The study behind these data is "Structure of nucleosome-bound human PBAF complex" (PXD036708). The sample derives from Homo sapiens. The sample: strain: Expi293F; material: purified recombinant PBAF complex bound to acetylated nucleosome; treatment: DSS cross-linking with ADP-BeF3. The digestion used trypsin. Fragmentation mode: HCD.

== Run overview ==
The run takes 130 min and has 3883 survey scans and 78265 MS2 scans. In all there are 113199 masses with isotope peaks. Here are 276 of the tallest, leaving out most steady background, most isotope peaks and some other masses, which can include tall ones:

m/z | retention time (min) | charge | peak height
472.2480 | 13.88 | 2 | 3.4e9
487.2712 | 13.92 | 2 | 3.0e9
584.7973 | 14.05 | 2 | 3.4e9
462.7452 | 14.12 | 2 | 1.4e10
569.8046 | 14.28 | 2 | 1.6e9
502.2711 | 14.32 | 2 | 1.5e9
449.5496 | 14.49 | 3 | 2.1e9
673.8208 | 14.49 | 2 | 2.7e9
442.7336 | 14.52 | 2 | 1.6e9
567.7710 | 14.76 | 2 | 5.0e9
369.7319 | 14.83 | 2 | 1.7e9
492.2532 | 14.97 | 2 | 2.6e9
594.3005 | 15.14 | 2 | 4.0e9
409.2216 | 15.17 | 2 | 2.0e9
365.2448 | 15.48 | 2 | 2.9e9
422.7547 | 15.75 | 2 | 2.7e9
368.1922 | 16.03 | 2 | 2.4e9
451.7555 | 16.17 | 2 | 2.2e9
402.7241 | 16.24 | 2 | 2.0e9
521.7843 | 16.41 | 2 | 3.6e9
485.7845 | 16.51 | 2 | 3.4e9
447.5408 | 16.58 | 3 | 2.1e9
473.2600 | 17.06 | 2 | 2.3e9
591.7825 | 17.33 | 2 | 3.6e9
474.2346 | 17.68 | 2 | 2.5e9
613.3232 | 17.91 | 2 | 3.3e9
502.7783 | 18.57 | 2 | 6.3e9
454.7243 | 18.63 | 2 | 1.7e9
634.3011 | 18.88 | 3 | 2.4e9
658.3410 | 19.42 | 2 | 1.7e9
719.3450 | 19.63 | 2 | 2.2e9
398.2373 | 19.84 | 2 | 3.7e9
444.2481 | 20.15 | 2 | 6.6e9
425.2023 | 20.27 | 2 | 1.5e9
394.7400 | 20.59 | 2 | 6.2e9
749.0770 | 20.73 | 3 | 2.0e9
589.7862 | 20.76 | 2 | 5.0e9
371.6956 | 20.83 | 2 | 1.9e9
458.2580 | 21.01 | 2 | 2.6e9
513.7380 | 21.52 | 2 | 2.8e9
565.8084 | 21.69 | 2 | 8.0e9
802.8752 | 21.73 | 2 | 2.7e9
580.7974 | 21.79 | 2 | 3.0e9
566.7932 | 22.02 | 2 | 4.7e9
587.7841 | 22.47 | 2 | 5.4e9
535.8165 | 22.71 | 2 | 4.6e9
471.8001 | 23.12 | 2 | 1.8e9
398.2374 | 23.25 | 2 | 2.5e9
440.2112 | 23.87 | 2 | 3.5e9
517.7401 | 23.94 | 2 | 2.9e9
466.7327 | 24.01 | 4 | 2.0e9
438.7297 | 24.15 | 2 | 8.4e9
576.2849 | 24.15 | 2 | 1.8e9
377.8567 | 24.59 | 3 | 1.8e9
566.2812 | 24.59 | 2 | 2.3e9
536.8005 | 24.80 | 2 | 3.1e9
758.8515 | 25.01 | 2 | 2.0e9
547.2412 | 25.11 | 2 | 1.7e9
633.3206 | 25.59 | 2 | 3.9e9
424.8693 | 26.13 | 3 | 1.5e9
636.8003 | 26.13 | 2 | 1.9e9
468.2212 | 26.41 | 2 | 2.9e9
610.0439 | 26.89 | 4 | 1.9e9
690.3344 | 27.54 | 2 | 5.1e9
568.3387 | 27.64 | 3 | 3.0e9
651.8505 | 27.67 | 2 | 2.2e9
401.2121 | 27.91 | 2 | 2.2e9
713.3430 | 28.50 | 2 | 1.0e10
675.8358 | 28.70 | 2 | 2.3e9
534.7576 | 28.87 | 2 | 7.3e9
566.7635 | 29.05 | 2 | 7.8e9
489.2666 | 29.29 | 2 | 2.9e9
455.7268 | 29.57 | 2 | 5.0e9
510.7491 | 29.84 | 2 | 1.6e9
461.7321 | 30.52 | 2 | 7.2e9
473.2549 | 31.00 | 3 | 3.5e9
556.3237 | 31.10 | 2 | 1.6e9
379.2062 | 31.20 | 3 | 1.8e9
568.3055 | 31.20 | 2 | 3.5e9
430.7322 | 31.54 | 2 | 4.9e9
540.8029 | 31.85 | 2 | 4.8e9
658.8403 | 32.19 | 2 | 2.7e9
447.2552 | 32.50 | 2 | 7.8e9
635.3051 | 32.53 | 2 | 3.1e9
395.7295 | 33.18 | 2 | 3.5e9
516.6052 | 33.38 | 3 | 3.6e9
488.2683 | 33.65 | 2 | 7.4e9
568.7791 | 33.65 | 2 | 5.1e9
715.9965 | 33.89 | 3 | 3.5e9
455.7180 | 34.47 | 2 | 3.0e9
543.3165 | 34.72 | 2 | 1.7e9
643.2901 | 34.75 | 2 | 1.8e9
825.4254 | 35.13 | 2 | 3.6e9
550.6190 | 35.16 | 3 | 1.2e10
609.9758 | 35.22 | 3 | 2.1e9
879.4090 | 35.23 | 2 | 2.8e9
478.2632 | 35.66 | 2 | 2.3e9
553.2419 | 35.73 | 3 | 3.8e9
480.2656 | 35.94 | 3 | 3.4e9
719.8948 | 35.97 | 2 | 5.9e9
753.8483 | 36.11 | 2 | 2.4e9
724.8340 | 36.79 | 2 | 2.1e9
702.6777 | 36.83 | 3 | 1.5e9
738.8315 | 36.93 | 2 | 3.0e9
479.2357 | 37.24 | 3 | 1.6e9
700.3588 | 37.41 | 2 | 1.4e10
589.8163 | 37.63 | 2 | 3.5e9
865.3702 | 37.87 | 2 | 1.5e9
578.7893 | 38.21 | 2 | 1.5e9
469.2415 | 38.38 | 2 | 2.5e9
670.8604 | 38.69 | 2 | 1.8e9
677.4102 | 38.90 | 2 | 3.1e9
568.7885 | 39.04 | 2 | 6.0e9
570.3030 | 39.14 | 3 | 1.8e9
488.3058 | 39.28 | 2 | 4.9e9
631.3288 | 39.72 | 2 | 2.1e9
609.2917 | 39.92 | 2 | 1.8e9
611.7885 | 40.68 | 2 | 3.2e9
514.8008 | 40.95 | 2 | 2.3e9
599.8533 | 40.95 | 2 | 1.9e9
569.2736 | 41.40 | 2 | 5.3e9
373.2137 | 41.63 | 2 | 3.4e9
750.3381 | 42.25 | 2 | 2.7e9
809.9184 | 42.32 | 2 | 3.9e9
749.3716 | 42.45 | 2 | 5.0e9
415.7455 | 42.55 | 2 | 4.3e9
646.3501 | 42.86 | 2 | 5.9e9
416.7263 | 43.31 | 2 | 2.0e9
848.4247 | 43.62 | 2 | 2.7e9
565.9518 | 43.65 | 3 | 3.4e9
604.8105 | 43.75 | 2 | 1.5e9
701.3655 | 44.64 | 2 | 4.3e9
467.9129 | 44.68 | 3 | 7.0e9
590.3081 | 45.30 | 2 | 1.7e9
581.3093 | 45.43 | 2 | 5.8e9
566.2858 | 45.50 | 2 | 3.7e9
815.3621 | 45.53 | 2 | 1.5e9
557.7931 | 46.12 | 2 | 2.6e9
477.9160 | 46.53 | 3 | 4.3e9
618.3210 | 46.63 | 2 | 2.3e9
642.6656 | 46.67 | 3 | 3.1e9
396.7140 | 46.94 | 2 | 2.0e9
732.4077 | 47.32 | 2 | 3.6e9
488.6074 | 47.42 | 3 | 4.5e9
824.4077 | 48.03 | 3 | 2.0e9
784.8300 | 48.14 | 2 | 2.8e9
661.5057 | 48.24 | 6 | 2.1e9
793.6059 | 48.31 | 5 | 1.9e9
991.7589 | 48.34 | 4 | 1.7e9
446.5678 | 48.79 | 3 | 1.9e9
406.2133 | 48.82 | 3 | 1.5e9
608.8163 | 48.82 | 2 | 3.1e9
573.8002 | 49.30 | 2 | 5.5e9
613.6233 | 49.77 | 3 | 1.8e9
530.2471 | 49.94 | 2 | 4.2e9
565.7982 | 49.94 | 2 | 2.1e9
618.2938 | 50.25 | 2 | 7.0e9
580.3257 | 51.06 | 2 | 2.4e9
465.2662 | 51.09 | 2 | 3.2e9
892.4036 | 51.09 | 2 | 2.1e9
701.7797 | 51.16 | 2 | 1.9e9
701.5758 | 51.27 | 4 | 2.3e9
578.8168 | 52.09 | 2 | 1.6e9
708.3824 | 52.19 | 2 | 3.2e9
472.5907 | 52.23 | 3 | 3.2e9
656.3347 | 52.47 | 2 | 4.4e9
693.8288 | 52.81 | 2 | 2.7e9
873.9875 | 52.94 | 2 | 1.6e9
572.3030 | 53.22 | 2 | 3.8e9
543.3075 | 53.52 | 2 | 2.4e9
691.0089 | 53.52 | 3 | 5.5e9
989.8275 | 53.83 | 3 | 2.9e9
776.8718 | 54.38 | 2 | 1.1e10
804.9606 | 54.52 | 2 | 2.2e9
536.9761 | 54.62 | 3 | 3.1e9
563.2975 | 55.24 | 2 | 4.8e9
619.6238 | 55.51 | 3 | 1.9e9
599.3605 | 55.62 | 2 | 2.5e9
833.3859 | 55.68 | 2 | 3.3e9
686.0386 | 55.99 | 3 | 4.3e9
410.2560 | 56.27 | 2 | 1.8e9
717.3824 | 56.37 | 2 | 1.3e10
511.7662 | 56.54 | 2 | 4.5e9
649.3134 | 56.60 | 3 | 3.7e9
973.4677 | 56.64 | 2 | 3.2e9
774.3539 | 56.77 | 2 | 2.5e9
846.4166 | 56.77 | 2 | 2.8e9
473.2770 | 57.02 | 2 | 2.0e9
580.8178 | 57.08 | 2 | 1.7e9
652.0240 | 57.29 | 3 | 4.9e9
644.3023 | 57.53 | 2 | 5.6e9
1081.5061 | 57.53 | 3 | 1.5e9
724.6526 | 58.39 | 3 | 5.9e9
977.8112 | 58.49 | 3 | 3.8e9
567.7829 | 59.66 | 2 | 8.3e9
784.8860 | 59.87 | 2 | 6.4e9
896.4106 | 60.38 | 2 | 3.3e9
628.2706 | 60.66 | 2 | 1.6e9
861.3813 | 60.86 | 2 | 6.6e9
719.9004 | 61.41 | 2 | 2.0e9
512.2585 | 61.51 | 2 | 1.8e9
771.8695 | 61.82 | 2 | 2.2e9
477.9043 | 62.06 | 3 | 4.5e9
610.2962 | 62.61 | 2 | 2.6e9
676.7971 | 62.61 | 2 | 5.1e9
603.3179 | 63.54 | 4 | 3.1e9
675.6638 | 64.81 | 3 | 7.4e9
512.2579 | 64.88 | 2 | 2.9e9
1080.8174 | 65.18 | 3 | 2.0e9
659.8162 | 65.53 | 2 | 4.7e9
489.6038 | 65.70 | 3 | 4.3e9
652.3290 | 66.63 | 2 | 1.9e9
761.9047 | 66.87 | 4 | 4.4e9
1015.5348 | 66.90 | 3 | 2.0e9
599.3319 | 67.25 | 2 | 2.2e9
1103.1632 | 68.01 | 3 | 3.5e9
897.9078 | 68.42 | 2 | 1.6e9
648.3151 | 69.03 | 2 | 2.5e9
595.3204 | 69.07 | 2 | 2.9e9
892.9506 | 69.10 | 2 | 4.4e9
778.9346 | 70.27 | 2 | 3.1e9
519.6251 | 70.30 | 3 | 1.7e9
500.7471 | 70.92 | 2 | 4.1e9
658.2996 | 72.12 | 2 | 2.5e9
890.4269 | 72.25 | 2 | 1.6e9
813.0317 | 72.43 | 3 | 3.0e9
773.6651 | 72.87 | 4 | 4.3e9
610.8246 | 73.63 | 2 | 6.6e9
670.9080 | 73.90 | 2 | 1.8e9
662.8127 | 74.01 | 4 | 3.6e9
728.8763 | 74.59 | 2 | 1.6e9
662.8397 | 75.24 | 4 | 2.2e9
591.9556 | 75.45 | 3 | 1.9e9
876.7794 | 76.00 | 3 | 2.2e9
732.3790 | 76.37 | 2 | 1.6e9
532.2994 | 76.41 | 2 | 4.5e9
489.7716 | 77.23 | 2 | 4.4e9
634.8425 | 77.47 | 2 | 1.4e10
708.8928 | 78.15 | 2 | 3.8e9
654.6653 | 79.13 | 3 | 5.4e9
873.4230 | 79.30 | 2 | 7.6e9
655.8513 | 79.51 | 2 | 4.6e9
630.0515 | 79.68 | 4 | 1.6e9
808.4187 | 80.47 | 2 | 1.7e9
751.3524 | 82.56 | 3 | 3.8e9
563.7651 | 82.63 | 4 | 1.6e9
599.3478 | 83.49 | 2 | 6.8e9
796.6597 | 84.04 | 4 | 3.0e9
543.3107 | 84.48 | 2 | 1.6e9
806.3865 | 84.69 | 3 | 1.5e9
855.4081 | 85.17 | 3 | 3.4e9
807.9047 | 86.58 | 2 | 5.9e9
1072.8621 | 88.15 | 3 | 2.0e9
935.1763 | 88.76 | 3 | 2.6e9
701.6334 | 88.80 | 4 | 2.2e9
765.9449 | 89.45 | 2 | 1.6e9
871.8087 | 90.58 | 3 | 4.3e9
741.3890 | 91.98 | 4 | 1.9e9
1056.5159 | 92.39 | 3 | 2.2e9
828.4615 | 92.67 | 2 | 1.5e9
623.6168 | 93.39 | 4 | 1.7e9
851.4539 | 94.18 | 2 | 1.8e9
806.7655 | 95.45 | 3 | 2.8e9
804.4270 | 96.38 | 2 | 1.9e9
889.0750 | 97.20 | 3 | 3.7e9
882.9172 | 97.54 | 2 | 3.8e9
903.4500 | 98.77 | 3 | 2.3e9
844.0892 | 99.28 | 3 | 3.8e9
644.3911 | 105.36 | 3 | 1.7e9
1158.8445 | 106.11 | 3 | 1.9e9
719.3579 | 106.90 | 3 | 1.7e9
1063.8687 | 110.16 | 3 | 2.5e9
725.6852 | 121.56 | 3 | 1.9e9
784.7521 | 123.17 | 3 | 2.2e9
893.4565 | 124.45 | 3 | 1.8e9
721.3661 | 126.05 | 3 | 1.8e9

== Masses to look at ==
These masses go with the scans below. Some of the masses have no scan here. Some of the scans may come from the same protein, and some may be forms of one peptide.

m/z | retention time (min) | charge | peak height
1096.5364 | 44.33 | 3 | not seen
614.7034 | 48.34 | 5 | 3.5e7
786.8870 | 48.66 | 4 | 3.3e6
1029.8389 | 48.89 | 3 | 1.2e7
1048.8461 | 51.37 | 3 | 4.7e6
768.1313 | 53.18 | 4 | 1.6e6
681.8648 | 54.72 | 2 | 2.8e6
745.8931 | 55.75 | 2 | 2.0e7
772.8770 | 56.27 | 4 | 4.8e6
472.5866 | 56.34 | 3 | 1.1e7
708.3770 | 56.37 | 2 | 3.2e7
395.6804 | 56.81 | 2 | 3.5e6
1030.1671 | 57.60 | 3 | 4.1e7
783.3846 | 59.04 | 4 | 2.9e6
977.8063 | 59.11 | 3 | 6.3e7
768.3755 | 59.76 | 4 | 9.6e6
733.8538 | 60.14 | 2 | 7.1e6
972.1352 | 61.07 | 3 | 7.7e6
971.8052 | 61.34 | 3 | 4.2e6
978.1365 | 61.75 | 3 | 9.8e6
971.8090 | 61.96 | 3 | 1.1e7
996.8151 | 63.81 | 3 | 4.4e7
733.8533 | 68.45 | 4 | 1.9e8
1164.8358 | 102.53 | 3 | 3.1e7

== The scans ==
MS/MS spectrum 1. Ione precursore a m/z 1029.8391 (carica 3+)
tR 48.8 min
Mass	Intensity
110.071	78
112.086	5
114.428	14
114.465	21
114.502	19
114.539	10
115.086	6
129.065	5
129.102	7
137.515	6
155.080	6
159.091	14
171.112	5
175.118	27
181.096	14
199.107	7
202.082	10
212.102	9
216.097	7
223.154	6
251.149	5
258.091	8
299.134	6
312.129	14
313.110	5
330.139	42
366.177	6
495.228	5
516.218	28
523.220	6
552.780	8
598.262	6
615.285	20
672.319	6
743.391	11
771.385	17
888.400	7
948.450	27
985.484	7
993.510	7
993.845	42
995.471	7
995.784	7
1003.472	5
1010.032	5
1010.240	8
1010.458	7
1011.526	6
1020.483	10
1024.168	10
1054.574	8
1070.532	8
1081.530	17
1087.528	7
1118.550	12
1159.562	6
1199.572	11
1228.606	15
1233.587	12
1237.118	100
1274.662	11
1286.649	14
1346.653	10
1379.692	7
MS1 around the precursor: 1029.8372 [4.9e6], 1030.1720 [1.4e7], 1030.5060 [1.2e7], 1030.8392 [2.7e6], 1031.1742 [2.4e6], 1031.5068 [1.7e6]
Top candidate: no peptide assigned

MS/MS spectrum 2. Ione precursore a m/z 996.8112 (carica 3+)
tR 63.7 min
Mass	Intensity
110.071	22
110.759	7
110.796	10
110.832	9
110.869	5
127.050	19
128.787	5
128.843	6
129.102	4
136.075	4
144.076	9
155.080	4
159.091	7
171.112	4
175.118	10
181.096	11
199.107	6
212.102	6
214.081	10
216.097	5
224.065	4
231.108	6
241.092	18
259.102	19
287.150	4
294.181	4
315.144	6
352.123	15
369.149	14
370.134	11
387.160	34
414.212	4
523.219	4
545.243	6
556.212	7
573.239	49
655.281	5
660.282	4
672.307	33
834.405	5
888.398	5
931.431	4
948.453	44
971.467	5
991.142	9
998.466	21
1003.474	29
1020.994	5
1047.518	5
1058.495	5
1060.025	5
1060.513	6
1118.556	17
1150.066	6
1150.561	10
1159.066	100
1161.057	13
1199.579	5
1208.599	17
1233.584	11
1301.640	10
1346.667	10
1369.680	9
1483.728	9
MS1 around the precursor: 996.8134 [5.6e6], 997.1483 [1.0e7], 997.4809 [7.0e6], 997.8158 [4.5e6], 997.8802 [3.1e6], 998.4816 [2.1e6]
Top candidate: (cam)-NSQWVPTLPNSSHHLDAVPC(cam)STTINR, probability 70%; else something else, probability 30%
Source protein: SWI/SNF-related matrix-associated actin-dependent regulator of chromatin subfamily B member 1 (SMARCB1, Q12824), if the peptide is right
Peak identities: y21++ = 1159.066, b4 = 573.239, y8 = 948.453, b3 = 387.160, b5 = 672.307, y18++ = 1003.474, imm H = 110.071, b2 = 259.102, b2-H2O = 241.092, y22++ = 1208.599, y10 = 1118.556, b3-H2O = 369.149, b3-NH3 = 370.134, internal PT-H2O = 181.096, y11 = 1233.584, y23++ = 1301.640, y1 = 175.118, y21-NH3++ = 1150.561, y12 = 1346.667, a1 = 144.076, y13 = 1483.728, precursor-NH3+++ = 991.142, b4-NH3 = 556.212, imm W = 159.091, a4 = 545.243, internal PT = 199.107, b19-H2O++ = 1060.513, internal QW = 315.144, a2 = 231.108, internal PN = 212.102, y21-H2O++ = 1150.066, y9 = 1047.518, b17++ = 971.467, b18++ = 1020.994, y19++ = 1060.025, internal SQ = 216.097, b5-NH3 = 655.281, internal PNSSHH = 660.282, internal AV = 171.112, internal QWV = 414.212, internal QW-CO = 287.150, y8-NH3 = 931.431

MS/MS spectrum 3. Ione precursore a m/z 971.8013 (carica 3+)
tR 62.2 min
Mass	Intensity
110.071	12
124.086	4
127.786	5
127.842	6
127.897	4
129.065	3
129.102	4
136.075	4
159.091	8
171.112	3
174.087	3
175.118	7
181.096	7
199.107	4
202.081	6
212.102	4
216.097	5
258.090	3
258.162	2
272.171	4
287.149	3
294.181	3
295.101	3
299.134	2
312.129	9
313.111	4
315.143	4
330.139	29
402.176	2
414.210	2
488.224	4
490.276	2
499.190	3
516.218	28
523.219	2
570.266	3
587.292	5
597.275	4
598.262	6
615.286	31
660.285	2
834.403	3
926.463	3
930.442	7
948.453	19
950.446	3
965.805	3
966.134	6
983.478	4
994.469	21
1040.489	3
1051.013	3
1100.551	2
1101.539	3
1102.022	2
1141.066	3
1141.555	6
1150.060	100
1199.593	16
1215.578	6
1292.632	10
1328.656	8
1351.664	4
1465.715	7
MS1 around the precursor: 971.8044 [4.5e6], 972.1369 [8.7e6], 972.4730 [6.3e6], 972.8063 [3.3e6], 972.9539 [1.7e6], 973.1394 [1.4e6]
Top candidate: NSQWVPTLPNSSHHLD(-h2o)AVPC(cam)STTINR, probability 25%; else something else, probability 75%
Source protein: SWI/SNF-related matrix-associated actin-dependent regulator of chromatin subfamily B member 1 (SMARCB1, Q12824), if the peptide is right
Peak identities: y21++ = 1150.060, b5 = 615.286, b3 = 330.139, b4 = 516.218, y18++ = 994.469, y8 = 948.453, y22++ = 1199.593, imm H = 110.071, y23++ = 1292.632, b3-H2O = 312.129, imm W = 159.091, y12 = 1328.656, y1 = 175.118, internal PT-H2O = 181.096, y13 = 1465.715, y8-H2O = 930.442, y21-NH3++ = 1141.555, b2 = 202.081, b5-NH3 = 598.262, precursor-NH3+++ = 966.134, y11 = 1215.578, a5 = 587.292, internal SQ = 216.097, b5-H2O = 597.275, a4 = 488.224, b3-NH3 = 313.111, internal PT = 199.107, internal QW = 315.143, internal PN = 212.102, b18++ = 983.478, y20++ = 1101.539, y19++ = 1051.013, b4-NH3 = 499.190, internal AV = 171.112, a2 = 174.087, y21-H2O++ = 1141.066, internal QW-CO = 287.149, precursor-H2O+++ = 965.805, b8 = 926.463, internal PC(cam) = 258.090, internal SQW = 402.176, y10-H2O = 1100.551, internal PNSSHH = 660.285, internal QWV = 414.210, internal PNS = 299.134

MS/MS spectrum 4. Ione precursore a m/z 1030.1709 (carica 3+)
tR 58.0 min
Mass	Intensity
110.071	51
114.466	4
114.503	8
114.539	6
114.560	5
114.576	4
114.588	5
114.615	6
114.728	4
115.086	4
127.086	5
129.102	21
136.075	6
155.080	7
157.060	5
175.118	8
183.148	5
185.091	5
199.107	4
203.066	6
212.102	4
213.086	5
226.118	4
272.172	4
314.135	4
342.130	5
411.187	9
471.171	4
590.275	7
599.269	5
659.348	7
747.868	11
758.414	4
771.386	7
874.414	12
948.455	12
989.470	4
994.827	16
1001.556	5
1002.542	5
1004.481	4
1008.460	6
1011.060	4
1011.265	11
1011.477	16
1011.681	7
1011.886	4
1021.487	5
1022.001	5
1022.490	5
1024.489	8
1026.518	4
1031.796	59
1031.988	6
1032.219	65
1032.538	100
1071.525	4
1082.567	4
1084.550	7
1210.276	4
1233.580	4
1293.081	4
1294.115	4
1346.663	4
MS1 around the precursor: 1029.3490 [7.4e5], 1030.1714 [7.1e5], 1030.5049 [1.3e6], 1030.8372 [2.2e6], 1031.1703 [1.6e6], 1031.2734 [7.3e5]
Top candidate: RNSQWVPTLPNSSHHLDAVPC(cam)STTINR with an M+1 precursor, probability 30%; else RNSQWVPTLPN(deam)SSHHLDAVPC(cam)STTINR, probability 25%; else something else, probability 45%
Source protein: SWI/SNF-related matrix-associated actin-dependent regulator of chromatin subfamily B member 1 (SMARCB1, Q12824), if the peptide is right
Peak identities, assuming the first: imm H = 110.071, y8 = 948.455, y1 = 175.118, b6 = 771.386, y11 = 1233.580, b9 = 1082.567, y12 = 1346.663

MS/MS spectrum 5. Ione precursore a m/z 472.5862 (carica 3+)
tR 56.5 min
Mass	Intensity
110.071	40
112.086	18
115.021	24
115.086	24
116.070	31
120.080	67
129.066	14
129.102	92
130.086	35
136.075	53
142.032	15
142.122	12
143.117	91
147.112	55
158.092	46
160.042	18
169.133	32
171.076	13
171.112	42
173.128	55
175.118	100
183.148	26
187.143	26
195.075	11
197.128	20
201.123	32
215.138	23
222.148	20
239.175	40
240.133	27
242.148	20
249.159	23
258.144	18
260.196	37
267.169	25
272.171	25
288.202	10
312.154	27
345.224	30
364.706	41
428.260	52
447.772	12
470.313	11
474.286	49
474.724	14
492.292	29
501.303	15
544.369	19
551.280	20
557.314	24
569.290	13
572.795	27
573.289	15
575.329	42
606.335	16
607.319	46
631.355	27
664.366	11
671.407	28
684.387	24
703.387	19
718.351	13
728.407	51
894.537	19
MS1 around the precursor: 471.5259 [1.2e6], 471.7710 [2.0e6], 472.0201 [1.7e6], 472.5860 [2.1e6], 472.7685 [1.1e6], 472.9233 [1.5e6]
Top candidate: AVSISTEPPT(-h2o)YLR, probability 85%; else something else, probability 15%
Source protein: SWI/SNF-related matrix-associated actin-dependent regulator of chromatin subfamily B member 1 (SMARCB1, Q12824)
Peak identities: y1 = 175.118, a2 = 143.117, imm Y = 136.075, y6 = 728.407, y1-NH3 = 158.092, b2 = 171.112, y6++ = 364.706, y5 = 631.355, b3-H2O = 240.133, imm R-NH3 = 112.086, b3 = 258.144, y2 = 288.202

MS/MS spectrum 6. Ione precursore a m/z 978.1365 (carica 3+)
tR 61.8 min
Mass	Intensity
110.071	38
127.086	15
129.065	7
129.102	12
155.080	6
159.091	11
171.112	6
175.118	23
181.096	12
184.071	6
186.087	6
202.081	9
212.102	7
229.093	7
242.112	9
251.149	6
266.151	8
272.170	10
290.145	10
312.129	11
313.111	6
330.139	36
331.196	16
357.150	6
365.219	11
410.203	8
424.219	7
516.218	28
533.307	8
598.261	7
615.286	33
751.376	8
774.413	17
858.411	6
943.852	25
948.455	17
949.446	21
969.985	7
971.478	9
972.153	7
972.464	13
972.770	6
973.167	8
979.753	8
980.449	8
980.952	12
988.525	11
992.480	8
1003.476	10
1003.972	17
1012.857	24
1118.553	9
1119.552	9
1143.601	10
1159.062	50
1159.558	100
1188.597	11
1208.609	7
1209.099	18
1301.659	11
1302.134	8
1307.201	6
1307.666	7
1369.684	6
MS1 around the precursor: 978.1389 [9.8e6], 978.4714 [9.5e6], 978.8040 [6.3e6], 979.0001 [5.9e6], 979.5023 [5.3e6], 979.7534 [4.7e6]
Top candidate: NSQWVPTLPNSSHHLDAVPC(cam)STTIN(deam)R, probability 85%; else something else, probability 15%
Source protein: SWI/SNF-related matrix-associated actin-dependent regulator of chromatin subfamily B member 1 (SMARCB1, Q12824)
Peak identities: y21++ = 1159.558, imm H = 110.071, b3 = 330.139, b5 = 615.286, b4 = 516.218, y1 = 175.118, y8 = 949.446, y22++ = 1209.099, y18++ = 1003.972, precursor-NH3+++ = 972.464, imm W = 159.091, b3-H2O = 312.129, y2 = 290.145, b2 = 202.081, y10 = 1119.552, y23++ = 1302.134, b18++ = 992.480, b5-NH3 = 598.261, internal PN = 212.102, internal AV = 171.112, b3-NH3 = 313.111, b2-H2O = 184.071, internal HL = 251.149

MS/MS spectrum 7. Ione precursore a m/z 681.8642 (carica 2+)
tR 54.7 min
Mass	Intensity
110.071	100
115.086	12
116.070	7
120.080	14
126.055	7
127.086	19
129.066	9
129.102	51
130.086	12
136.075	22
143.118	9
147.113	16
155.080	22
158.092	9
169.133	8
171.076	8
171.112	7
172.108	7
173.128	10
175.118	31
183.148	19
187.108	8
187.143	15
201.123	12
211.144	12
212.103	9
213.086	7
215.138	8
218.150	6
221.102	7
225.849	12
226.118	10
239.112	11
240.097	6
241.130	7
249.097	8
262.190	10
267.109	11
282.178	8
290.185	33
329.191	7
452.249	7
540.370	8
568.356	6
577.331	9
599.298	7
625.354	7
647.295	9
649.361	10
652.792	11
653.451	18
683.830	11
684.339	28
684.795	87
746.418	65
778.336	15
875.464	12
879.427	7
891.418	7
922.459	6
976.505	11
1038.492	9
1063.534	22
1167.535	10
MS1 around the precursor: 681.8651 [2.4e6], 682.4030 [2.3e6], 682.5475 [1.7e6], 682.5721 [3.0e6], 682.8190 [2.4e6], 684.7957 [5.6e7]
Top candidate: VSISTEPPTYLR, probability 99%
Source protein: SWI/SNF-related matrix-associated actin-dependent regulator of chromatin subfamily B member 1 (SMARCB1, Q12824)
Peak identities: y6 = 746.418, y1 = 175.118, imm Y = 136.075, y9 = 1063.534, y7 = 875.464, y8 = 976.505, y5 = 649.361, y1-NH3 = 158.092, b3-H2O = 282.178, b2 = 187.108, b6-H2O = 599.298

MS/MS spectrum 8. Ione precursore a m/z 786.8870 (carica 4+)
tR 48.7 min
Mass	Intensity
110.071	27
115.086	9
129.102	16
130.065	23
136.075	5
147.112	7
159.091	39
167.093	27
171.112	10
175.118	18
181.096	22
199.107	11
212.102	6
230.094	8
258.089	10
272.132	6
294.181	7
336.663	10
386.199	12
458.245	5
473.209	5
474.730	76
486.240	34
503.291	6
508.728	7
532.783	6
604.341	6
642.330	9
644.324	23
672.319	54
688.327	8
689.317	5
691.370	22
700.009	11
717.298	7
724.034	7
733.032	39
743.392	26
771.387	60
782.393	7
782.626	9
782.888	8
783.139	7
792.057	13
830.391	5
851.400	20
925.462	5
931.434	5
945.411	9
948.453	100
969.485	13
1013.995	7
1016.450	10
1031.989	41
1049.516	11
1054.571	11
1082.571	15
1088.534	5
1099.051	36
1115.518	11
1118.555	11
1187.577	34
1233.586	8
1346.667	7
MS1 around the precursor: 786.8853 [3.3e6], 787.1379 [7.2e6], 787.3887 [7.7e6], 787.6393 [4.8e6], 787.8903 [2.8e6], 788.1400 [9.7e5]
Top candidate: RNSQWVPTLPNSSH(cam)HLDAVPC(cam)STTINR, probability 35%; else RNSQWVPTLPNSSHH(cam)LDAVPC(cam)STTINR, probability 35%; else something else, probability 30%
Source protein: SWI/SNF-related matrix-associated actin-dependent regulator of chromatin subfamily B member 1 (SMARCB1, Q12824), if the peptide is right
Peak identities, assuming the first: y8 = 948.453, y8++ = 474.730, b6 = 771.387, b5 = 672.319, y18++ = 1031.989, b19+++ = 733.032, imm W = 159.091, b19++ = 1099.051, y21++ = 1187.577, b4 = 486.240, imm H = 110.071, a6 = 743.392, a5 = 644.324, internal PT-H2O = 181.096, y6 = 691.370, y7 = 851.400, y1 = 175.118, b9 = 1082.571, b8 = 969.485, y21+++ = 792.057, b6++ = 386.199, y10 = 1118.555, b18+++ = 700.009, internal PT = 199.107, b18++ = 1049.516, a9 = 1054.571, internal PC(cam) = 258.089, b5++ = 336.663, internal AV = 171.112, precursor-NH3++++ = 782.626, y11 = 1233.586, y18+++ = 688.327, internal PC(cam)-CO = 230.094, y12 = 1346.667, b17++ = 1013.995, b9-H2O++ = 532.783, y5 = 604.341, internal PN = 212.102, y4 = 503.291, y2-NH3 = 272.132, a4 = 458.245, y19++ = 1088.534, y8-NH3 = 931.434

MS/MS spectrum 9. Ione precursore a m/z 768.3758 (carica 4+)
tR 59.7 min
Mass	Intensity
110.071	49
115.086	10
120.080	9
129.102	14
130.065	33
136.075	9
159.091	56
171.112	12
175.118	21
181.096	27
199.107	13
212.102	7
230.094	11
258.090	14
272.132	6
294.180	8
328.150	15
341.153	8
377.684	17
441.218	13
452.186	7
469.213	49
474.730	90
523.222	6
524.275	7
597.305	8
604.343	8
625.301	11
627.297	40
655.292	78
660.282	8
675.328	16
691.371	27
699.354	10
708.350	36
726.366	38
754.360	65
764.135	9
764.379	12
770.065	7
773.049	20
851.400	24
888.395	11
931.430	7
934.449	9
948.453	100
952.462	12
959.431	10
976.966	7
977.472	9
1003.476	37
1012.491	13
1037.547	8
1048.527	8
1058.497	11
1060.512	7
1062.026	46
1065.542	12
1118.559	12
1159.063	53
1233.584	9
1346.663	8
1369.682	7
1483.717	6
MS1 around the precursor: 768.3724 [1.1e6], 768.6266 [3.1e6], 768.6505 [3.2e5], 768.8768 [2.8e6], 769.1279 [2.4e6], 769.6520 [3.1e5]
Top candidate: RN(-nh3)SQWVPTLPNSSHHLDAVPC(cam)STTINR, probability 65%; else RNSQ(-nh3)WVPTLPNSSHHLDAVPC(cam)STTINR, probability 5%; else something else, probability 30%
Source protein: SWI/SNF-related matrix-associated actin-dependent regulator of chromatin subfamily B member 1 (SMARCB1, Q12824), if the peptide is right
Peak identities, assuming the first: y8 = 948.453, y8++ = 474.730, b5 = 655.292, b6 = 754.360, imm W = 159.091, y21++ = 1159.063, b4 = 469.213, imm H = 110.071, b19++ = 1062.026, a5 = 627.297, a6 = 726.366, y18++ = 1003.476, b19+++ = 708.350, y6 = 691.371, internal PT-H2O = 181.096, y1 = 175.118, y21+++ = 773.049, b6++ = 377.684, b18+++ = 675.328, b5++ = 328.150, internal PC(cam) = 258.090, internal PT = 199.107, a4 = 441.218, b18++ = 1012.491, internal AV = 171.112, b8 = 952.462, b9 = 1065.542, y10 = 1118.559, internal PC(cam)-CO = 230.094, b17++ isotope = 977.472, b8-H2O = 934.449, y11 = 1233.584, internal PNSSHH = 660.282, a9 = 1037.547, y12 = 1346.663, y5 = 604.343, b3 = 341.153, b9-NH3 = 1048.527, internal PN = 212.102, y8-NH3 = 931.430, b17++ = 976.966, b4-NH3 = 452.186, internal PNSSH = 523.222, y2-NH3 = 272.132, y13 = 1483.717

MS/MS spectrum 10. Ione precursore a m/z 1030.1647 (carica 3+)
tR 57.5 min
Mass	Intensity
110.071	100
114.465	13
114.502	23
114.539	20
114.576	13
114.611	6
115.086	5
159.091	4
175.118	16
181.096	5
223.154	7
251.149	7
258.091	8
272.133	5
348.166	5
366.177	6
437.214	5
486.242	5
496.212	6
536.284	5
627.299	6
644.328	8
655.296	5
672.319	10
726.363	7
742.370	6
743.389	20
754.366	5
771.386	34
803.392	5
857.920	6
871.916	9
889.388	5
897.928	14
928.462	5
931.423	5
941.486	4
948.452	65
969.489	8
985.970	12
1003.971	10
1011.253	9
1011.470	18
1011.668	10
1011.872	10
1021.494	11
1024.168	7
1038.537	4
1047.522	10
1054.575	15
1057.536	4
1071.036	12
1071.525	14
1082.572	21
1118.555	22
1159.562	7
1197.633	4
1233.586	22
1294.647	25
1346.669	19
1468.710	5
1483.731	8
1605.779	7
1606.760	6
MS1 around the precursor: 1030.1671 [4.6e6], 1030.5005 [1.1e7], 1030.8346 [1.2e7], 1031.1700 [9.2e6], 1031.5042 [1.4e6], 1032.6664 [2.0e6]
Against scan 6, this peptide measures about 156.08 Da heavier. Recurring here: scan 6's y1, y18++ and y21++. Shifted by that mass: that scan's b4 to 672.319 (b5 here), b5 to 771.386 (b6 here).
Top candidate: RNSQWVPTLPN(deam)SSHHLDAVPC(cam)STTINR, probability 99%
Source protein: SWI/SNF-related matrix-associated actin-dependent regulator of chromatin subfamily B member 1 (SMARCB1, Q12824)
Peak identities: imm H = 110.071, y8 = 948.452, b6 = 771.386, b11 = 1294.647, y11 = 1233.586, y10 = 1118.555, b9 = 1082.572, a6 = 743.389, y12 = 1346.669, y1 = 175.118, a9 = 1054.575, y16++ = 897.928, b17++ = 985.970, b19++ = 1071.036, b18++ = 1021.494, b5 = 672.319, y18++ = 1003.971, y9 = 1047.522, b15++ = 871.916, internal PC(cam) = 258.091, y13 = 1483.731, b8 = 969.489, a5 = 644.328, precursor-H2O+++ = 1024.168, internal HL = 251.149, b14 = 1605.779, y21++ = 1159.562, internal HL-CO = 223.154, y13++ = 742.370, internal HLD = 366.177, b16++ = 928.462, b13 = 1468.710, b5-NH3 = 655.296, internal HLDA = 437.214, b4 = 486.242, b6-NH3 = 754.366, y2-NH3 = 272.133, y8-NH3 = 931.423, b14++ = 803.392, a8 = 941.486, imm W = 159.091

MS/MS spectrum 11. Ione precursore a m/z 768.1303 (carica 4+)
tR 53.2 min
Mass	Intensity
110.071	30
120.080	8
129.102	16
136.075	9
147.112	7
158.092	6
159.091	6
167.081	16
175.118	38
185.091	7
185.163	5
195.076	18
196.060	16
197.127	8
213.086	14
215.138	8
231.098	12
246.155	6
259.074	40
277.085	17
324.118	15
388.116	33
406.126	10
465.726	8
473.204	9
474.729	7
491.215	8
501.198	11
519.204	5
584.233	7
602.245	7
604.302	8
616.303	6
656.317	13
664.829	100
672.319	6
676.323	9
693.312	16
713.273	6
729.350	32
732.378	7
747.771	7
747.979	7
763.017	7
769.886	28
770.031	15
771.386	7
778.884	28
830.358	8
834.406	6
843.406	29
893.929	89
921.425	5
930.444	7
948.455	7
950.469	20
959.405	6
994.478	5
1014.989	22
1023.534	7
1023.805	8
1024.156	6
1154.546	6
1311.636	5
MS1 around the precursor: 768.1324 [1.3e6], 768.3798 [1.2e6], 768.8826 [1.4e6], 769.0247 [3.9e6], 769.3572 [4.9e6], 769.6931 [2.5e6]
Top candidate: no reliable match

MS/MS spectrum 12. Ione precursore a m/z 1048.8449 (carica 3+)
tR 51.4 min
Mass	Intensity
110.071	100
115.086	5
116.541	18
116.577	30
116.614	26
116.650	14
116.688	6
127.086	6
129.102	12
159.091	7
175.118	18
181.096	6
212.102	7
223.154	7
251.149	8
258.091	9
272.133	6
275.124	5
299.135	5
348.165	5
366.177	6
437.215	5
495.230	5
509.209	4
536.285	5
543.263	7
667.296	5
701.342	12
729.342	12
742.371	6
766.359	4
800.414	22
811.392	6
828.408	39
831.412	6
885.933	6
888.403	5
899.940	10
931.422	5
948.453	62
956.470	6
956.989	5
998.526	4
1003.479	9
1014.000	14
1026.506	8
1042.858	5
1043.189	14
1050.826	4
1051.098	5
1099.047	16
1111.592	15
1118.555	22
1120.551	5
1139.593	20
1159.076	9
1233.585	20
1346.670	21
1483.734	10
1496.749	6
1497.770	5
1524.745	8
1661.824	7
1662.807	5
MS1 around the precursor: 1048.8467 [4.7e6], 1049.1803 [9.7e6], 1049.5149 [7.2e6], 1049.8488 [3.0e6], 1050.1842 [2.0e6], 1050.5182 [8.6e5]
Top candidate: (cam)-RNSQWVPTLPNSSHHLDAVPC(cam)STTINR, probability 25%; else something else, probability 75%
Source protein: SWI/SNF-related matrix-associated actin-dependent regulator of chromatin subfamily B member 1 (SMARCB1, Q12824), if the peptide is right
Peak identities: imm H = 110.071, y8 = 948.453, b6 = 828.408, a6 = 800.414, y10 = 1118.555, y12 = 1346.670, y11 = 1233.585, b9 = 1139.593, y1 = 175.118, b19++ = 1099.047, a9 = 1111.592, precursor-NH3+++ = 1043.189, b17++ = 1014.000, b5 = 729.342, a5 = 701.342, y13 = 1483.734, b15++ = 899.940, y21++ = 1159.076, internal PC(cam) = 258.091, y18++ = 1003.479, b13 = 1524.745, b8 = 1026.506, internal HL = 251.149, internal PN = 212.102, b4 = 543.263, b14 = 1661.824, internal HL-CO = 223.154, imm W = 159.091, b14++ = 831.412, b6-NH3 = 811.392, a13 = 1496.749, y13++ = 742.371, b4++ = 272.133, internal HLD = 366.177, b16++ = 956.470, internal PNS = 299.135, internal HLDA = 437.215, y8-NH3 = 931.422, internal HH = 275.124, precursor-H2O+++ = 1042.858

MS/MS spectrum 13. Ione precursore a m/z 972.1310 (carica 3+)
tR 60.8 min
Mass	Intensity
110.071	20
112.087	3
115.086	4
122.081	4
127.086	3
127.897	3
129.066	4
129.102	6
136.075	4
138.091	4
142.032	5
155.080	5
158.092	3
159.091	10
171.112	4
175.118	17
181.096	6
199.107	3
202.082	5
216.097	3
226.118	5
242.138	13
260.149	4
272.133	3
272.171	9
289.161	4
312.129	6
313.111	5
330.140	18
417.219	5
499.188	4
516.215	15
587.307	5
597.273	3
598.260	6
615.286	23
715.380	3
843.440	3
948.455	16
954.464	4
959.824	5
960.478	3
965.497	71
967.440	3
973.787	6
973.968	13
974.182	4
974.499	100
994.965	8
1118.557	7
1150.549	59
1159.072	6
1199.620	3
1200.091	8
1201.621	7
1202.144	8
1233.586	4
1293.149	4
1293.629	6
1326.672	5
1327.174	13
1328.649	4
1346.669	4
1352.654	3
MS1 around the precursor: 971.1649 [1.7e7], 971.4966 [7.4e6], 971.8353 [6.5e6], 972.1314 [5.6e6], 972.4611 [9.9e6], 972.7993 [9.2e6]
Top candidate: NSQWVPTLPN(-nh3)SSHHLDAVPC(cam)STTINR, probability 35%; else something else, probability 65%
Source protein: SWI/SNF-related matrix-associated actin-dependent regulator of chromatin subfamily B member 1 (SMARCB1, Q12824), if the peptide is right
Peak identities: y21++ = 1150.549, b5 = 615.286, imm H = 110.071, b3 = 330.140, y1 = 175.118, y8 = 948.455, b4 = 516.215, imm W = 159.091, y18++ = 994.965, y22++ = 1200.091, y10 = 1118.557, b5-NH3 = 598.260, internal PT-H2O = 181.096, b3-H2O = 312.129, y5-NH3 = 587.307, b2 = 202.082, b3-NH3 = 313.111, y12-H2O = 1328.649, y11 = 1233.586, y2 = 289.161, b4-NH3 = 499.188, y12 = 1346.669, internal AV = 171.112, y1-NH3 = 158.092, imm R-NH3 = 112.087, internal SQ = 216.097, internal PT = 199.107, y2-NH3 = 272.133, b5-H2O = 597.273

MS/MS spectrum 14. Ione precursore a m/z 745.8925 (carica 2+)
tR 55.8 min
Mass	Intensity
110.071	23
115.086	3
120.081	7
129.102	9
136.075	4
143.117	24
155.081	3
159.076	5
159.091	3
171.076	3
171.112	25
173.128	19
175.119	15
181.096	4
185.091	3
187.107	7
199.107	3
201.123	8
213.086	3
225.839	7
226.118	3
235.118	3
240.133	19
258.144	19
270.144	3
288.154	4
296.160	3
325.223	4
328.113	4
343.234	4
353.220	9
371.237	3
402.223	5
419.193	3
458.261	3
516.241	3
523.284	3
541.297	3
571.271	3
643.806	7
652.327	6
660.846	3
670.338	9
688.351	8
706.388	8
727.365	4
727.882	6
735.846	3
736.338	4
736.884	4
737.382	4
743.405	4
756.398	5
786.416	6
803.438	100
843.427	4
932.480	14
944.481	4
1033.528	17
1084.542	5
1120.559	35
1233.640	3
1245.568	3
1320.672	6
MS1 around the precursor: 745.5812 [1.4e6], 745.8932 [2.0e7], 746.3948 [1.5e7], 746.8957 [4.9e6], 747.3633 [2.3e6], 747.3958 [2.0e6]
Top candidate: not identified

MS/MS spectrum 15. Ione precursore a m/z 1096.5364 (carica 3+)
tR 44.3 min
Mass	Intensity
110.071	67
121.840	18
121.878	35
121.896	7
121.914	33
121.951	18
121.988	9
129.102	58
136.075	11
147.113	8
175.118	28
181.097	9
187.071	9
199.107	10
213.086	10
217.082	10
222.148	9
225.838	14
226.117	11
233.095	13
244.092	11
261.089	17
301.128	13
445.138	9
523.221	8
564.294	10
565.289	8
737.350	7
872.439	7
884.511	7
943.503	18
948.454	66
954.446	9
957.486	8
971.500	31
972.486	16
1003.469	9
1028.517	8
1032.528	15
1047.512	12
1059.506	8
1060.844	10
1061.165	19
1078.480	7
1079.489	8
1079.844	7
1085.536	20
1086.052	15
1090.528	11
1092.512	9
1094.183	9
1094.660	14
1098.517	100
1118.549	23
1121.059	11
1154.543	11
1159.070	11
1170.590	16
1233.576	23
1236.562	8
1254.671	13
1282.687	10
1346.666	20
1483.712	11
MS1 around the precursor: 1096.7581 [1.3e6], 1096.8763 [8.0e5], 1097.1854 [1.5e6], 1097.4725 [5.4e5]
Compared with scan 10, this peptide measures about 199.12 Da heavier. Shared peaks include scan 10's y1, y8, y9, y10, y11, y12 and y13. Shifted by that mass, divided by the ion's charge: that scan's b17++ to 1085.536 (b19++ here), b18++ to 1121.059 (b20++ here), b19++ to 1170.590 (b21++ here).
Top candidate: AKRN(deam)SQWVPTLPNSSHHLDAVPC(cam)STTINR, probability 70%; else AKRNSQ(deam)WVPTLPNSSHHLDAVPC(cam)STTINR, probability 15%; else something else, probability 15%
Source protein: SWI/SNF-related matrix-associated actin-dependent regulator of chromatin subfamily B member 1 (SMARCB1, Q12824)
Peak identities, assuming the first: imm H = 110.071, y8 = 948.454, b8 = 971.500, y1 = 175.118, y10 = 1118.549, y11 = 1233.576, b19++ = 1085.536, y12 = 1346.666, a8 = 943.503, b21++ = 1170.590, y9 = 1047.512, b20++ = 1121.059, y13 = 1483.712, precursor-H2O+++ = 1090.528, y21++ = 1159.070, b11 = 1282.687, y18++ = 1003.469, internal PNSSH = 523.221, b7 = 872.439

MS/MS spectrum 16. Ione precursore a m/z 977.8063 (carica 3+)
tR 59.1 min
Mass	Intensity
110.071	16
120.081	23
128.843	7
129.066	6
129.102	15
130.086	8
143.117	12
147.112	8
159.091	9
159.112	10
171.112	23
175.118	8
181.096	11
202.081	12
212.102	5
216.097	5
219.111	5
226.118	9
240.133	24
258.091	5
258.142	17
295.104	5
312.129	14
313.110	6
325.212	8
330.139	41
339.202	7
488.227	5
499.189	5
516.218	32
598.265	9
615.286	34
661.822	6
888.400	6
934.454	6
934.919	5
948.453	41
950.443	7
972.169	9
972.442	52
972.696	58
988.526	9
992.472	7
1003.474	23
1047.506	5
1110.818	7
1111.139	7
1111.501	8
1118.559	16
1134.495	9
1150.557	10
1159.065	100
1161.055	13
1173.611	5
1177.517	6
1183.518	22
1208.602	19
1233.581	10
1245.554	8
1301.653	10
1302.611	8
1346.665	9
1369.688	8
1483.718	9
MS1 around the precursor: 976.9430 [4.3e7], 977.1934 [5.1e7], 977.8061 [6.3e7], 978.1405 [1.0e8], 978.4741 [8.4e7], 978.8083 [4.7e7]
Compared with scan 6, the neutral mass is about 0.99 Da lighter. The peaks in common include that scan's b2, b3, b4, b5 and y1. Shifted by that mass, divided by the ion's charge: scan 6's y8 to 948.453, y10 to 1118.559, y18++ to 1003.474, y21++ to 1159.065, y22++ to 1208.602.
Top candidate: NSQWVPTLPNSSHHLDAVPC(cam)STTINR, probability 90%
Source protein: SWI/SNF-related matrix-associated actin-dependent regulator of chromatin subfamily B member 1 (SMARCB1, Q12824)
Peak identities: y21++ = 1159.065, y8 = 948.453, b3 = 330.139, b5 = 615.286, b4 = 516.218, y18++ = 1003.474, internal AV = 171.112, y22++ = 1208.602, imm H = 110.071, y10 = 1118.559, b3-H2O = 312.129, internal AV-CO = 143.117, b2 = 202.081, y21-NH3++ = 1150.557, y11 = 1233.581, y13 = 1483.718, imm W = 159.091, y12 = 1346.665, b5-NH3 = 598.265, y1 = 175.118, b3-NH3 = 313.110, b4-NH3 = 499.189, internal PN = 212.102, internal SQ = 216.097, internal PC(cam) = 258.091

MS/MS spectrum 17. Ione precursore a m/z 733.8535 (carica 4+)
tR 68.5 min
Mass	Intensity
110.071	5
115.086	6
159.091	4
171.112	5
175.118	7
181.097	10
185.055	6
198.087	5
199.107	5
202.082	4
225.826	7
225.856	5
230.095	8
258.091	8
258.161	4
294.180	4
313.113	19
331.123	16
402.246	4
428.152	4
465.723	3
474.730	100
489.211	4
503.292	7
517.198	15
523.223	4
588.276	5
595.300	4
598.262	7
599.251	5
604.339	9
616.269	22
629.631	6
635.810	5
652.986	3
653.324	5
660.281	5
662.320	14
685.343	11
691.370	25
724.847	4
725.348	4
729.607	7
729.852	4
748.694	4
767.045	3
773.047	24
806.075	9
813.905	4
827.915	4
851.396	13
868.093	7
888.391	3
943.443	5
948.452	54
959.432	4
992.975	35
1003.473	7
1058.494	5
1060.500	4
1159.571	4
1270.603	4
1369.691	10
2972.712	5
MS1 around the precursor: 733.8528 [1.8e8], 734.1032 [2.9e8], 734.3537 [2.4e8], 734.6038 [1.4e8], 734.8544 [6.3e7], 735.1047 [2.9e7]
Compared with scan 16, the neutral mass is about 0.99 Da heavier. The peaks in common include scan 16's y1, y8 and y18++. Moved by the same mass: scan 16's b3 to 331.123, b4 to 517.198, b5 to 616.269.
Top candidate: N(deam)SQWVPTLPNSSHHLDAVPC(cam)STTINR, probability 60%; else NSQ(deam)WVPTLPNSSHHLDAVPC(cam)STTINR, probability 40%
Source protein: SWI/SNF-related matrix-associated actin-dependent regulator of chromatin subfamily B member 1 (SMARCB1, Q12824)
Peak identities, assuming the first: y8++ = 474.730, y8 = 948.452, b18++ = 992.975, y6 = 691.370, y21+++ = 773.047, b5 = 616.269, b3-H2O = 313.113, b3 = 331.123, b4 = 517.198, b18+++ = 662.320, y7 = 851.396, internal PT-H2O = 181.097, y5 = 604.339, y22+++ = 806.075, internal PC(cam)-CO = 230.095, internal PC(cam) = 258.091, y18++ = 1003.473, y23+++ = 868.093, b5-H2O = 598.262, y4 = 503.292, y1 = 175.118, b2-H2O = 185.055, internal PNSSHH = 660.281, b17++ = 943.443, internal PT = 199.107, a5 = 588.276, imm H = 110.071, internal AV = 171.112, a4 = 489.211, internal PNSSH = 523.223, y3 = 402.246, imm W = 159.091, internal NS = 202.082, y8-H2O++ = 465.723

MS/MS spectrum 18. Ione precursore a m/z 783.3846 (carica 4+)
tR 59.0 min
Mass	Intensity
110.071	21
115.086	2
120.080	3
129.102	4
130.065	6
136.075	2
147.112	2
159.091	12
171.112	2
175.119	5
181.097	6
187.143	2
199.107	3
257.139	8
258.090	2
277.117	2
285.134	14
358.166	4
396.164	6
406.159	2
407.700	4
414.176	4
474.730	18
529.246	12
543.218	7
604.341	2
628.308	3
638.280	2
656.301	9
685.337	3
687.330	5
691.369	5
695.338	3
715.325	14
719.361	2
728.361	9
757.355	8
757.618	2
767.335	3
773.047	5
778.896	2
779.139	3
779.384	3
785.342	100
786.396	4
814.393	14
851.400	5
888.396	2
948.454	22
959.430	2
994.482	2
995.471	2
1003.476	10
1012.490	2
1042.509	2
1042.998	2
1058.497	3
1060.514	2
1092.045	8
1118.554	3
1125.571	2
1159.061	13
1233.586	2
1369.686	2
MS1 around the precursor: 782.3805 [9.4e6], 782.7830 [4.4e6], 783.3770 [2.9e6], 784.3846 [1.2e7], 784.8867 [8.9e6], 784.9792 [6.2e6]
Against scan 10, this peptide measures about 42.04 Da heavier. Recurring here: that scan's y1, y8, y10 and y11. Shifted by that mass, divided by the ion's charge: scan 10's b18++ to 1042.509, b19++ to 1092.045.
Top candidate: (carb)-RNSQWVPTLPNSSHHLDAVPC(cam)STTINR, probability 75%; else something else, probability 25%
Source protein: SWI/SNF-related matrix-associated actin-dependent regulator of chromatin subfamily B member 1 (SMARCB1, Q12824), if the peptide is right
Peak identities: y8 = 948.454, imm H = 110.071, y8++ = 474.730, b5 = 715.325, b6 = 814.393, y21++ = 1159.061, imm W = 159.091, b4 = 529.246, y18++ = 1003.476, b19+++ = 728.361, b19++ = 1092.045, internal PT-H2O = 181.097, y21+++ = 773.047, y6 = 691.369, a5 = 687.330, y7 = 851.400, y1 = 175.119, a6 = 786.396, b5++ = 358.166, b6++ = 407.700, internal PT = 199.107, y10 = 1118.554, b18+++ = 695.338, internal AV = 171.112, b9 = 1125.571, internal PC(cam) = 258.090, b18++ = 1042.509, b8 = 1012.490, y11 = 1233.586, b8-H2O = 994.482, b8-NH3 = 995.471, y5 = 604.341

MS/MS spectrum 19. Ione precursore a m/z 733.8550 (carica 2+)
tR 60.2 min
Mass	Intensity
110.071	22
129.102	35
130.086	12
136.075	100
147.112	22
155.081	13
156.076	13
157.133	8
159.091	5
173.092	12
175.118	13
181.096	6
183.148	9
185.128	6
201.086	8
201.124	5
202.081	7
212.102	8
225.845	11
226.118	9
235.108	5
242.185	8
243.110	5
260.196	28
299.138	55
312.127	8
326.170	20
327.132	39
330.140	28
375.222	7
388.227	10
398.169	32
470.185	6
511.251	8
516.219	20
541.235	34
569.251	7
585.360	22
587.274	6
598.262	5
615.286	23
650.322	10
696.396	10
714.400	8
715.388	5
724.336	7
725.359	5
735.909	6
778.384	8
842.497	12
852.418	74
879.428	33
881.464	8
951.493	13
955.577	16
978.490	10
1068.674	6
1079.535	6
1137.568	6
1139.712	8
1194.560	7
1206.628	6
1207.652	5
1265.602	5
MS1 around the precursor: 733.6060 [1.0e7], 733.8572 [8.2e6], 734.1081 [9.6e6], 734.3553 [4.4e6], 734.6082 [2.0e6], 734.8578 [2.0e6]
Relative to scan 16, this peptide measures about 1464.70 Da lighter. Shared peaks include scan 16's b2, b3, b4 and b5.
Top candidate: NSQWVPTLPNSSH, probability 90%
Source protein: SWI/SNF-related matrix-associated actin-dependent regulator of chromatin subfamily B member 1 (SMARCB1, Q12824)
Peak identities: y8 = 852.418, y5 = 541.235, b3 = 330.140, b5 = 615.286, imm H = 110.071, b4 = 516.219, y9 = 951.493, y1 = 156.076, b3-H2O = 312.127, b2 = 202.081, b10 = 1137.568, imm W = 159.091, b5-NH3 = 598.262, y2 = 243.110

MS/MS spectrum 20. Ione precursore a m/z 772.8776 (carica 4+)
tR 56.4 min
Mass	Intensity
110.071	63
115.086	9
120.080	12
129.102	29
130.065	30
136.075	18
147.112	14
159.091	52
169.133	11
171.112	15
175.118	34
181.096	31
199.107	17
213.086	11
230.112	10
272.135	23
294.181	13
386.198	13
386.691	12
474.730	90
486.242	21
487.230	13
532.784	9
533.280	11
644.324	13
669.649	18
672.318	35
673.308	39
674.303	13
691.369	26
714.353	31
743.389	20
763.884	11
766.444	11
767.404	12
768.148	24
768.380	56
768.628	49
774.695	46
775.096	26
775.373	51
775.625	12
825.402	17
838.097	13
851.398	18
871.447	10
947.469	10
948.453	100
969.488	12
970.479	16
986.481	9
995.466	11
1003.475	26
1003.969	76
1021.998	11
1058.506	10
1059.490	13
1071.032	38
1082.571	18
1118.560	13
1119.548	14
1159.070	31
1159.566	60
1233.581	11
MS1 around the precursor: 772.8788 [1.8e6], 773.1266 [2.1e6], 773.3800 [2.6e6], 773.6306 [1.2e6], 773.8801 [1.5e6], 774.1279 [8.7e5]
Same neutral mass as scan 10, in a different charge state. The peaks in common include that scan's b9, b19++, y1, y8, y10, y11, y18++ and y21++.
Top candidate: RNSQWVPTLPN(deam)SSHHLDAVPC(cam)STTINR, probability 75%; else something else, probability 25%
Source protein: SWI/SNF-related matrix-associated actin-dependent regulator of chromatin subfamily B member 1 (SMARCB1, Q12824), if the peptide is right
Peak identities: y8 = 948.453, y8++ = 474.730, y18++ = 1003.969, imm H = 110.071, y21++ = 1159.566, precursor-H2O++++ = 768.380, imm W = 159.091, precursor-NH3++++ = 768.628, b19++ = 1071.032, b5 = 672.318, y1 = 175.118, internal PT-H2O = 181.096, b19+++ = 714.353, y6 = 691.369, y2-NH3 = 272.135, b4 = 486.242, y18+++ = 669.649, y7 = 851.398, b9 = 1082.571, internal PT = 199.107, internal AV = 171.112, b20++ = 1119.548, y10 = 1118.560, b6++ = 386.198, a5 = 644.324, b8 = 969.488, y18-NH3++ = 995.466, internal PN(deam) = 213.086, y11 = 1233.581, b9-NH3++ = 533.280, b9-H2O++ = 532.784

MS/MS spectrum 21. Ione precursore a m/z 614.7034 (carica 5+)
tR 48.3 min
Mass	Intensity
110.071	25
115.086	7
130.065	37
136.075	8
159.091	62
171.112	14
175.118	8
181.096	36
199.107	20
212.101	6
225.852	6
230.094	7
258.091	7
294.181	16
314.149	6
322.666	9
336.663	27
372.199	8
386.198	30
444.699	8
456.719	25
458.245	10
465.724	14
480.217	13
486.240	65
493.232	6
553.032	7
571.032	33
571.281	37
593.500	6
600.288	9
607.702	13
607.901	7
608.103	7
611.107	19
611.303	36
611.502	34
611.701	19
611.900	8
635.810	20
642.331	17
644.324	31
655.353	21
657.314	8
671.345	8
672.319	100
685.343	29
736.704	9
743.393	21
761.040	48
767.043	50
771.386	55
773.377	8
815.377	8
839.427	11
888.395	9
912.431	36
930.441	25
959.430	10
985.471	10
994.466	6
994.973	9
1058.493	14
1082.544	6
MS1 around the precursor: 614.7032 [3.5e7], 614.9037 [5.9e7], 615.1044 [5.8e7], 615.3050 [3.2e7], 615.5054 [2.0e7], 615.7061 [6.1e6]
Top candidate: RNSQWVPTLPNSSHHLDAVPC(cam)ST(-h2o)TINR, probability 15%; else RNSQWVPTLPNSSHHLDAVPC(cam)STT(-h2o)INR, probability 15%; else RNSQWVPTLPNSSHHLDAVPC(cam)S(-h2o)TTINR, probability 10%; else something else, probability 60%
Source protein: SWI/SNF-related matrix-associated actin-dependent regulator of chromatin subfamily B member 1 (SMARCB1, Q12824), if the peptide is right
Peak identities, assuming the first: b5 = 672.319, b4 = 486.240, imm W = 159.091, b6 = 771.386, y21+++ = 767.043, internal PT-H2O = 181.096, precursor-NH3^5 = 611.303, y8-H2O = 912.431, precursor-NH3^5 isotope = 611.502, a5 = 644.324, b6++ = 386.198, b5++ = 336.663, imm H = 110.071, y8 = 930.441, y8-H2O++ = 456.719, a6 = 743.393, y6-H2O = 655.353, internal PT = 199.107, precursor-NH3^5 2nd isotope = 611.701, precursor-H2O^5 = 611.107, internal AV = 171.112, y8++ = 465.724, b17++ = 985.471, a4 = 458.245, y18++ isotope = 994.973, y1 = 175.118, precursor-NH3^5 3rd isotope = 611.900, y7-H2O = 815.377, internal PC(cam)-CO = 230.094, internal PC(cam) = 258.091, y18++ = 994.466, internal PN = 212.101, y10-H2O = 1082.544

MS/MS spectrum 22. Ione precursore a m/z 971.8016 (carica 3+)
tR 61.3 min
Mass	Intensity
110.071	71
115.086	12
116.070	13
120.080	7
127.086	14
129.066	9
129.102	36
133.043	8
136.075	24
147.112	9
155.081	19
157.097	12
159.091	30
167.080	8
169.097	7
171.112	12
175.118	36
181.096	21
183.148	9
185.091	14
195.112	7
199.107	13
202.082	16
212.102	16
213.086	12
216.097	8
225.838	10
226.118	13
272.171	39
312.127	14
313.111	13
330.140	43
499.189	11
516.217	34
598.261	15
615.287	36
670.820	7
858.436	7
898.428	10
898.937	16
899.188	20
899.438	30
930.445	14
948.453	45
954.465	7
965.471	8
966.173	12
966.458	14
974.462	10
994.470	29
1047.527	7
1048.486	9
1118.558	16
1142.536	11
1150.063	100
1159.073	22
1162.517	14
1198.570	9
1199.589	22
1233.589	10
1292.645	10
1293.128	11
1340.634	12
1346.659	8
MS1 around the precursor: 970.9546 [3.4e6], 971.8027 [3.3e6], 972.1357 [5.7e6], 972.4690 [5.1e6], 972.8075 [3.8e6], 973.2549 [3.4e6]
Top candidate: NSQWVPTLPNS(-h2o)SHHLDAVPC(cam)STTINR, probability 20%; else NSQWVPTLPNSS(-h2o)HHLDAVPC(cam)STTINR, probability 20%; else something else, probability 60%
Source protein: SWI/SNF-related matrix-associated actin-dependent regulator of chromatin subfamily B member 1 (SMARCB1, Q12824), if the peptide is right
Peak identities, assuming the first: y21++ = 1150.063, imm H = 110.071, y8 = 948.453, b3 = 330.140, b5 = 615.287, y1 = 175.118, b4 = 516.217, b16++ 2nd isotope = 899.438, imm W = 159.091, y18++ = 994.470, y22++ = 1199.589, internal PT-H2O = 181.096, b16++ isotope = 898.937, y10 = 1118.558, internal PN = 212.102, b2 = 202.082, b5-NH3 = 598.261, y8-H2O = 930.445, b3-H2O = 312.127, internal PT = 199.107, b3-NH3 = 313.111, internal AV = 171.112, b4-NH3 = 499.189, b16++ = 898.428, y23++ = 1292.645, y11 = 1233.589, internal SQ = 216.097, imm C(cam) = 133.043, y12 = 1346.659, y9 = 1047.527

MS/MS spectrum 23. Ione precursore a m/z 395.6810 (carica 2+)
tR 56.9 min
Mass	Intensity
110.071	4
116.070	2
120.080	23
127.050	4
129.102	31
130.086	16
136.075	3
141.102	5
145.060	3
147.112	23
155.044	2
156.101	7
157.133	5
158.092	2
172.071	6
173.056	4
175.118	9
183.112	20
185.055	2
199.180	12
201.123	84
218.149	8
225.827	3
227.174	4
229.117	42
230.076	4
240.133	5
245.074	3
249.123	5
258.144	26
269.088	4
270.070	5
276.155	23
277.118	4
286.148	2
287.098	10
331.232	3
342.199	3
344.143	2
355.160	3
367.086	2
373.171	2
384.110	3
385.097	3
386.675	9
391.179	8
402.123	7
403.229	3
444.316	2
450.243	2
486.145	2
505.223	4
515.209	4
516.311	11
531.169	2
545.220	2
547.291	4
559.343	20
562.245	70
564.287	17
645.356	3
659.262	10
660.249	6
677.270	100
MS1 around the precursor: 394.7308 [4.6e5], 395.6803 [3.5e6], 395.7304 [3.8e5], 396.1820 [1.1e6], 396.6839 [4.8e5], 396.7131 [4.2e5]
Top candidate: LDGNDEK, probability 99%
Source protein: SWI/SNF-related matrix-associated actin-dependent regulator of chromatin subfamily B member 1 (SMARCB1, Q12824)
Peak identities: y6 = 677.270, a2 = 201.123, y5 = 562.245, b2 = 229.117, y1-H2O = 129.102, a3 = 258.144, y1 = 147.112, y2 = 276.155, y1-NH3 = 130.086, internal DGN = 287.098, y6-H2O = 659.262, precursor-H2O++ = 386.675, y3 = 391.179, internal DGND = 402.123, internal GN = 172.071, y6-NH3 = 660.249, internal DG = 173.056, b5 = 515.209, y4 = 505.223, internal ND = 230.076, internal DG-CO = 145.060, internal DE = 245.074, y3-H2O = 373.171, y5-NH3 = 545.220

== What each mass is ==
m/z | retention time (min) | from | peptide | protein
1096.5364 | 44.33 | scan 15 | AKRN(deam)SQWVPTLPNSSHHLDAVPC(cam)STTINR (site uncertain) | SMARCB1
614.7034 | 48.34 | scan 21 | RNSQWVPTLPNSSHHLDAVPC(cam)ST(-h2o)TINR (only a guess) | SMARCB1, if the peptide is right
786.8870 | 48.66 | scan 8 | RNSQWVPTLPNSSH(cam)HLDAVPC(cam)STTINR (only a guess) | SMARCB1, if the peptide is right
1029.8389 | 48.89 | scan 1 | no label | -
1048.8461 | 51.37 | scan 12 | (cam)-RNSQWVPTLPNSSHHLDAVPC(cam)STTINR (only a guess) | SMARCB1, if the peptide is right
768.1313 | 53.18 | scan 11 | no label | -
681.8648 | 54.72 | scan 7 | VSISTEPPTYLR | SMARCB1
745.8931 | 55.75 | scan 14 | no label | -
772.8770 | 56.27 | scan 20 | RNSQWVPTLPN(deam)SSHHLDAVPC(cam)STTINR (uncertain) | SMARCB1, if the peptide is right
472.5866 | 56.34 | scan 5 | AVSISTEPPT(-h2o)YLR | SMARCB1
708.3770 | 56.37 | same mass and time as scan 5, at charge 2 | AVSISTEPPT(-h2o)YLR | SMARCB1
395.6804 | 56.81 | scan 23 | LDGNDEK | SMARCB1
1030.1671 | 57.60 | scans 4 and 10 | RNSQWVPTLPN(deam)SSHHLDAVPC(cam)STTINR | SMARCB1
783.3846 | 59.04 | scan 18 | (carb)-RNSQWVPTLPNSSHHLDAVPC(cam)STTINR (uncertain) | SMARCB1, if the peptide is right
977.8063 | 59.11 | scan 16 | NSQWVPTLPNSSHHLDAVPC(cam)STTINR | SMARCB1
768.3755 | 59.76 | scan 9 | RN(-nh3)SQWVPTLPNSSHHLDAVPC(cam)STTINR (uncertain) | SMARCB1, if the peptide is right
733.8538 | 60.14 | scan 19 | NSQWVPTLPNSSH | SMARCB1
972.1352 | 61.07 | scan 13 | NSQWVPTLPN(-nh3)SSHHLDAVPC(cam)STTINR (only a guess) | SMARCB1, if the peptide is right
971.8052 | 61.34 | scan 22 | NSQWVPTLPNS(-h2o)SHHLDAVPC(cam)STTINR (only a guess) | SMARCB1, if the peptide is right
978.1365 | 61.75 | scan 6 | NSQWVPTLPNSSHHLDAVPC(cam)STTIN(deam)R | SMARCB1
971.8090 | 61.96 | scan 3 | NSQWVPTLPNSSHHLD(-h2o)AVPC(cam)STTINR (only a guess) | SMARCB1, if the peptide is right
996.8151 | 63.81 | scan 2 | (cam)-NSQWVPTLPNSSHHLDAVPC(cam)STTINR (uncertain) | SMARCB1, if the peptide is right
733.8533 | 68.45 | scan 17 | N(deam)SQWVPTLPNSSHHLDAVPC(cam)STTINR (site uncertain) | SMARCB1
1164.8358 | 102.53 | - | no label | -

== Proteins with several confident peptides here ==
- Scans 5, 6, 7, 10, 15, 16, 17, 19 and 23: 7 peptides of SWI/SNF-related matrix-associated actin-dependent regulator of chromatin subfamily B member 1 (SMARCB1, Q12824). These scans cover residues 100-106, 109-121 and 125-153 of its 385 residues. Scans 2, 3, 4, 8, 9, 12, 13, 18, 20, 21 and 22 may belong here too.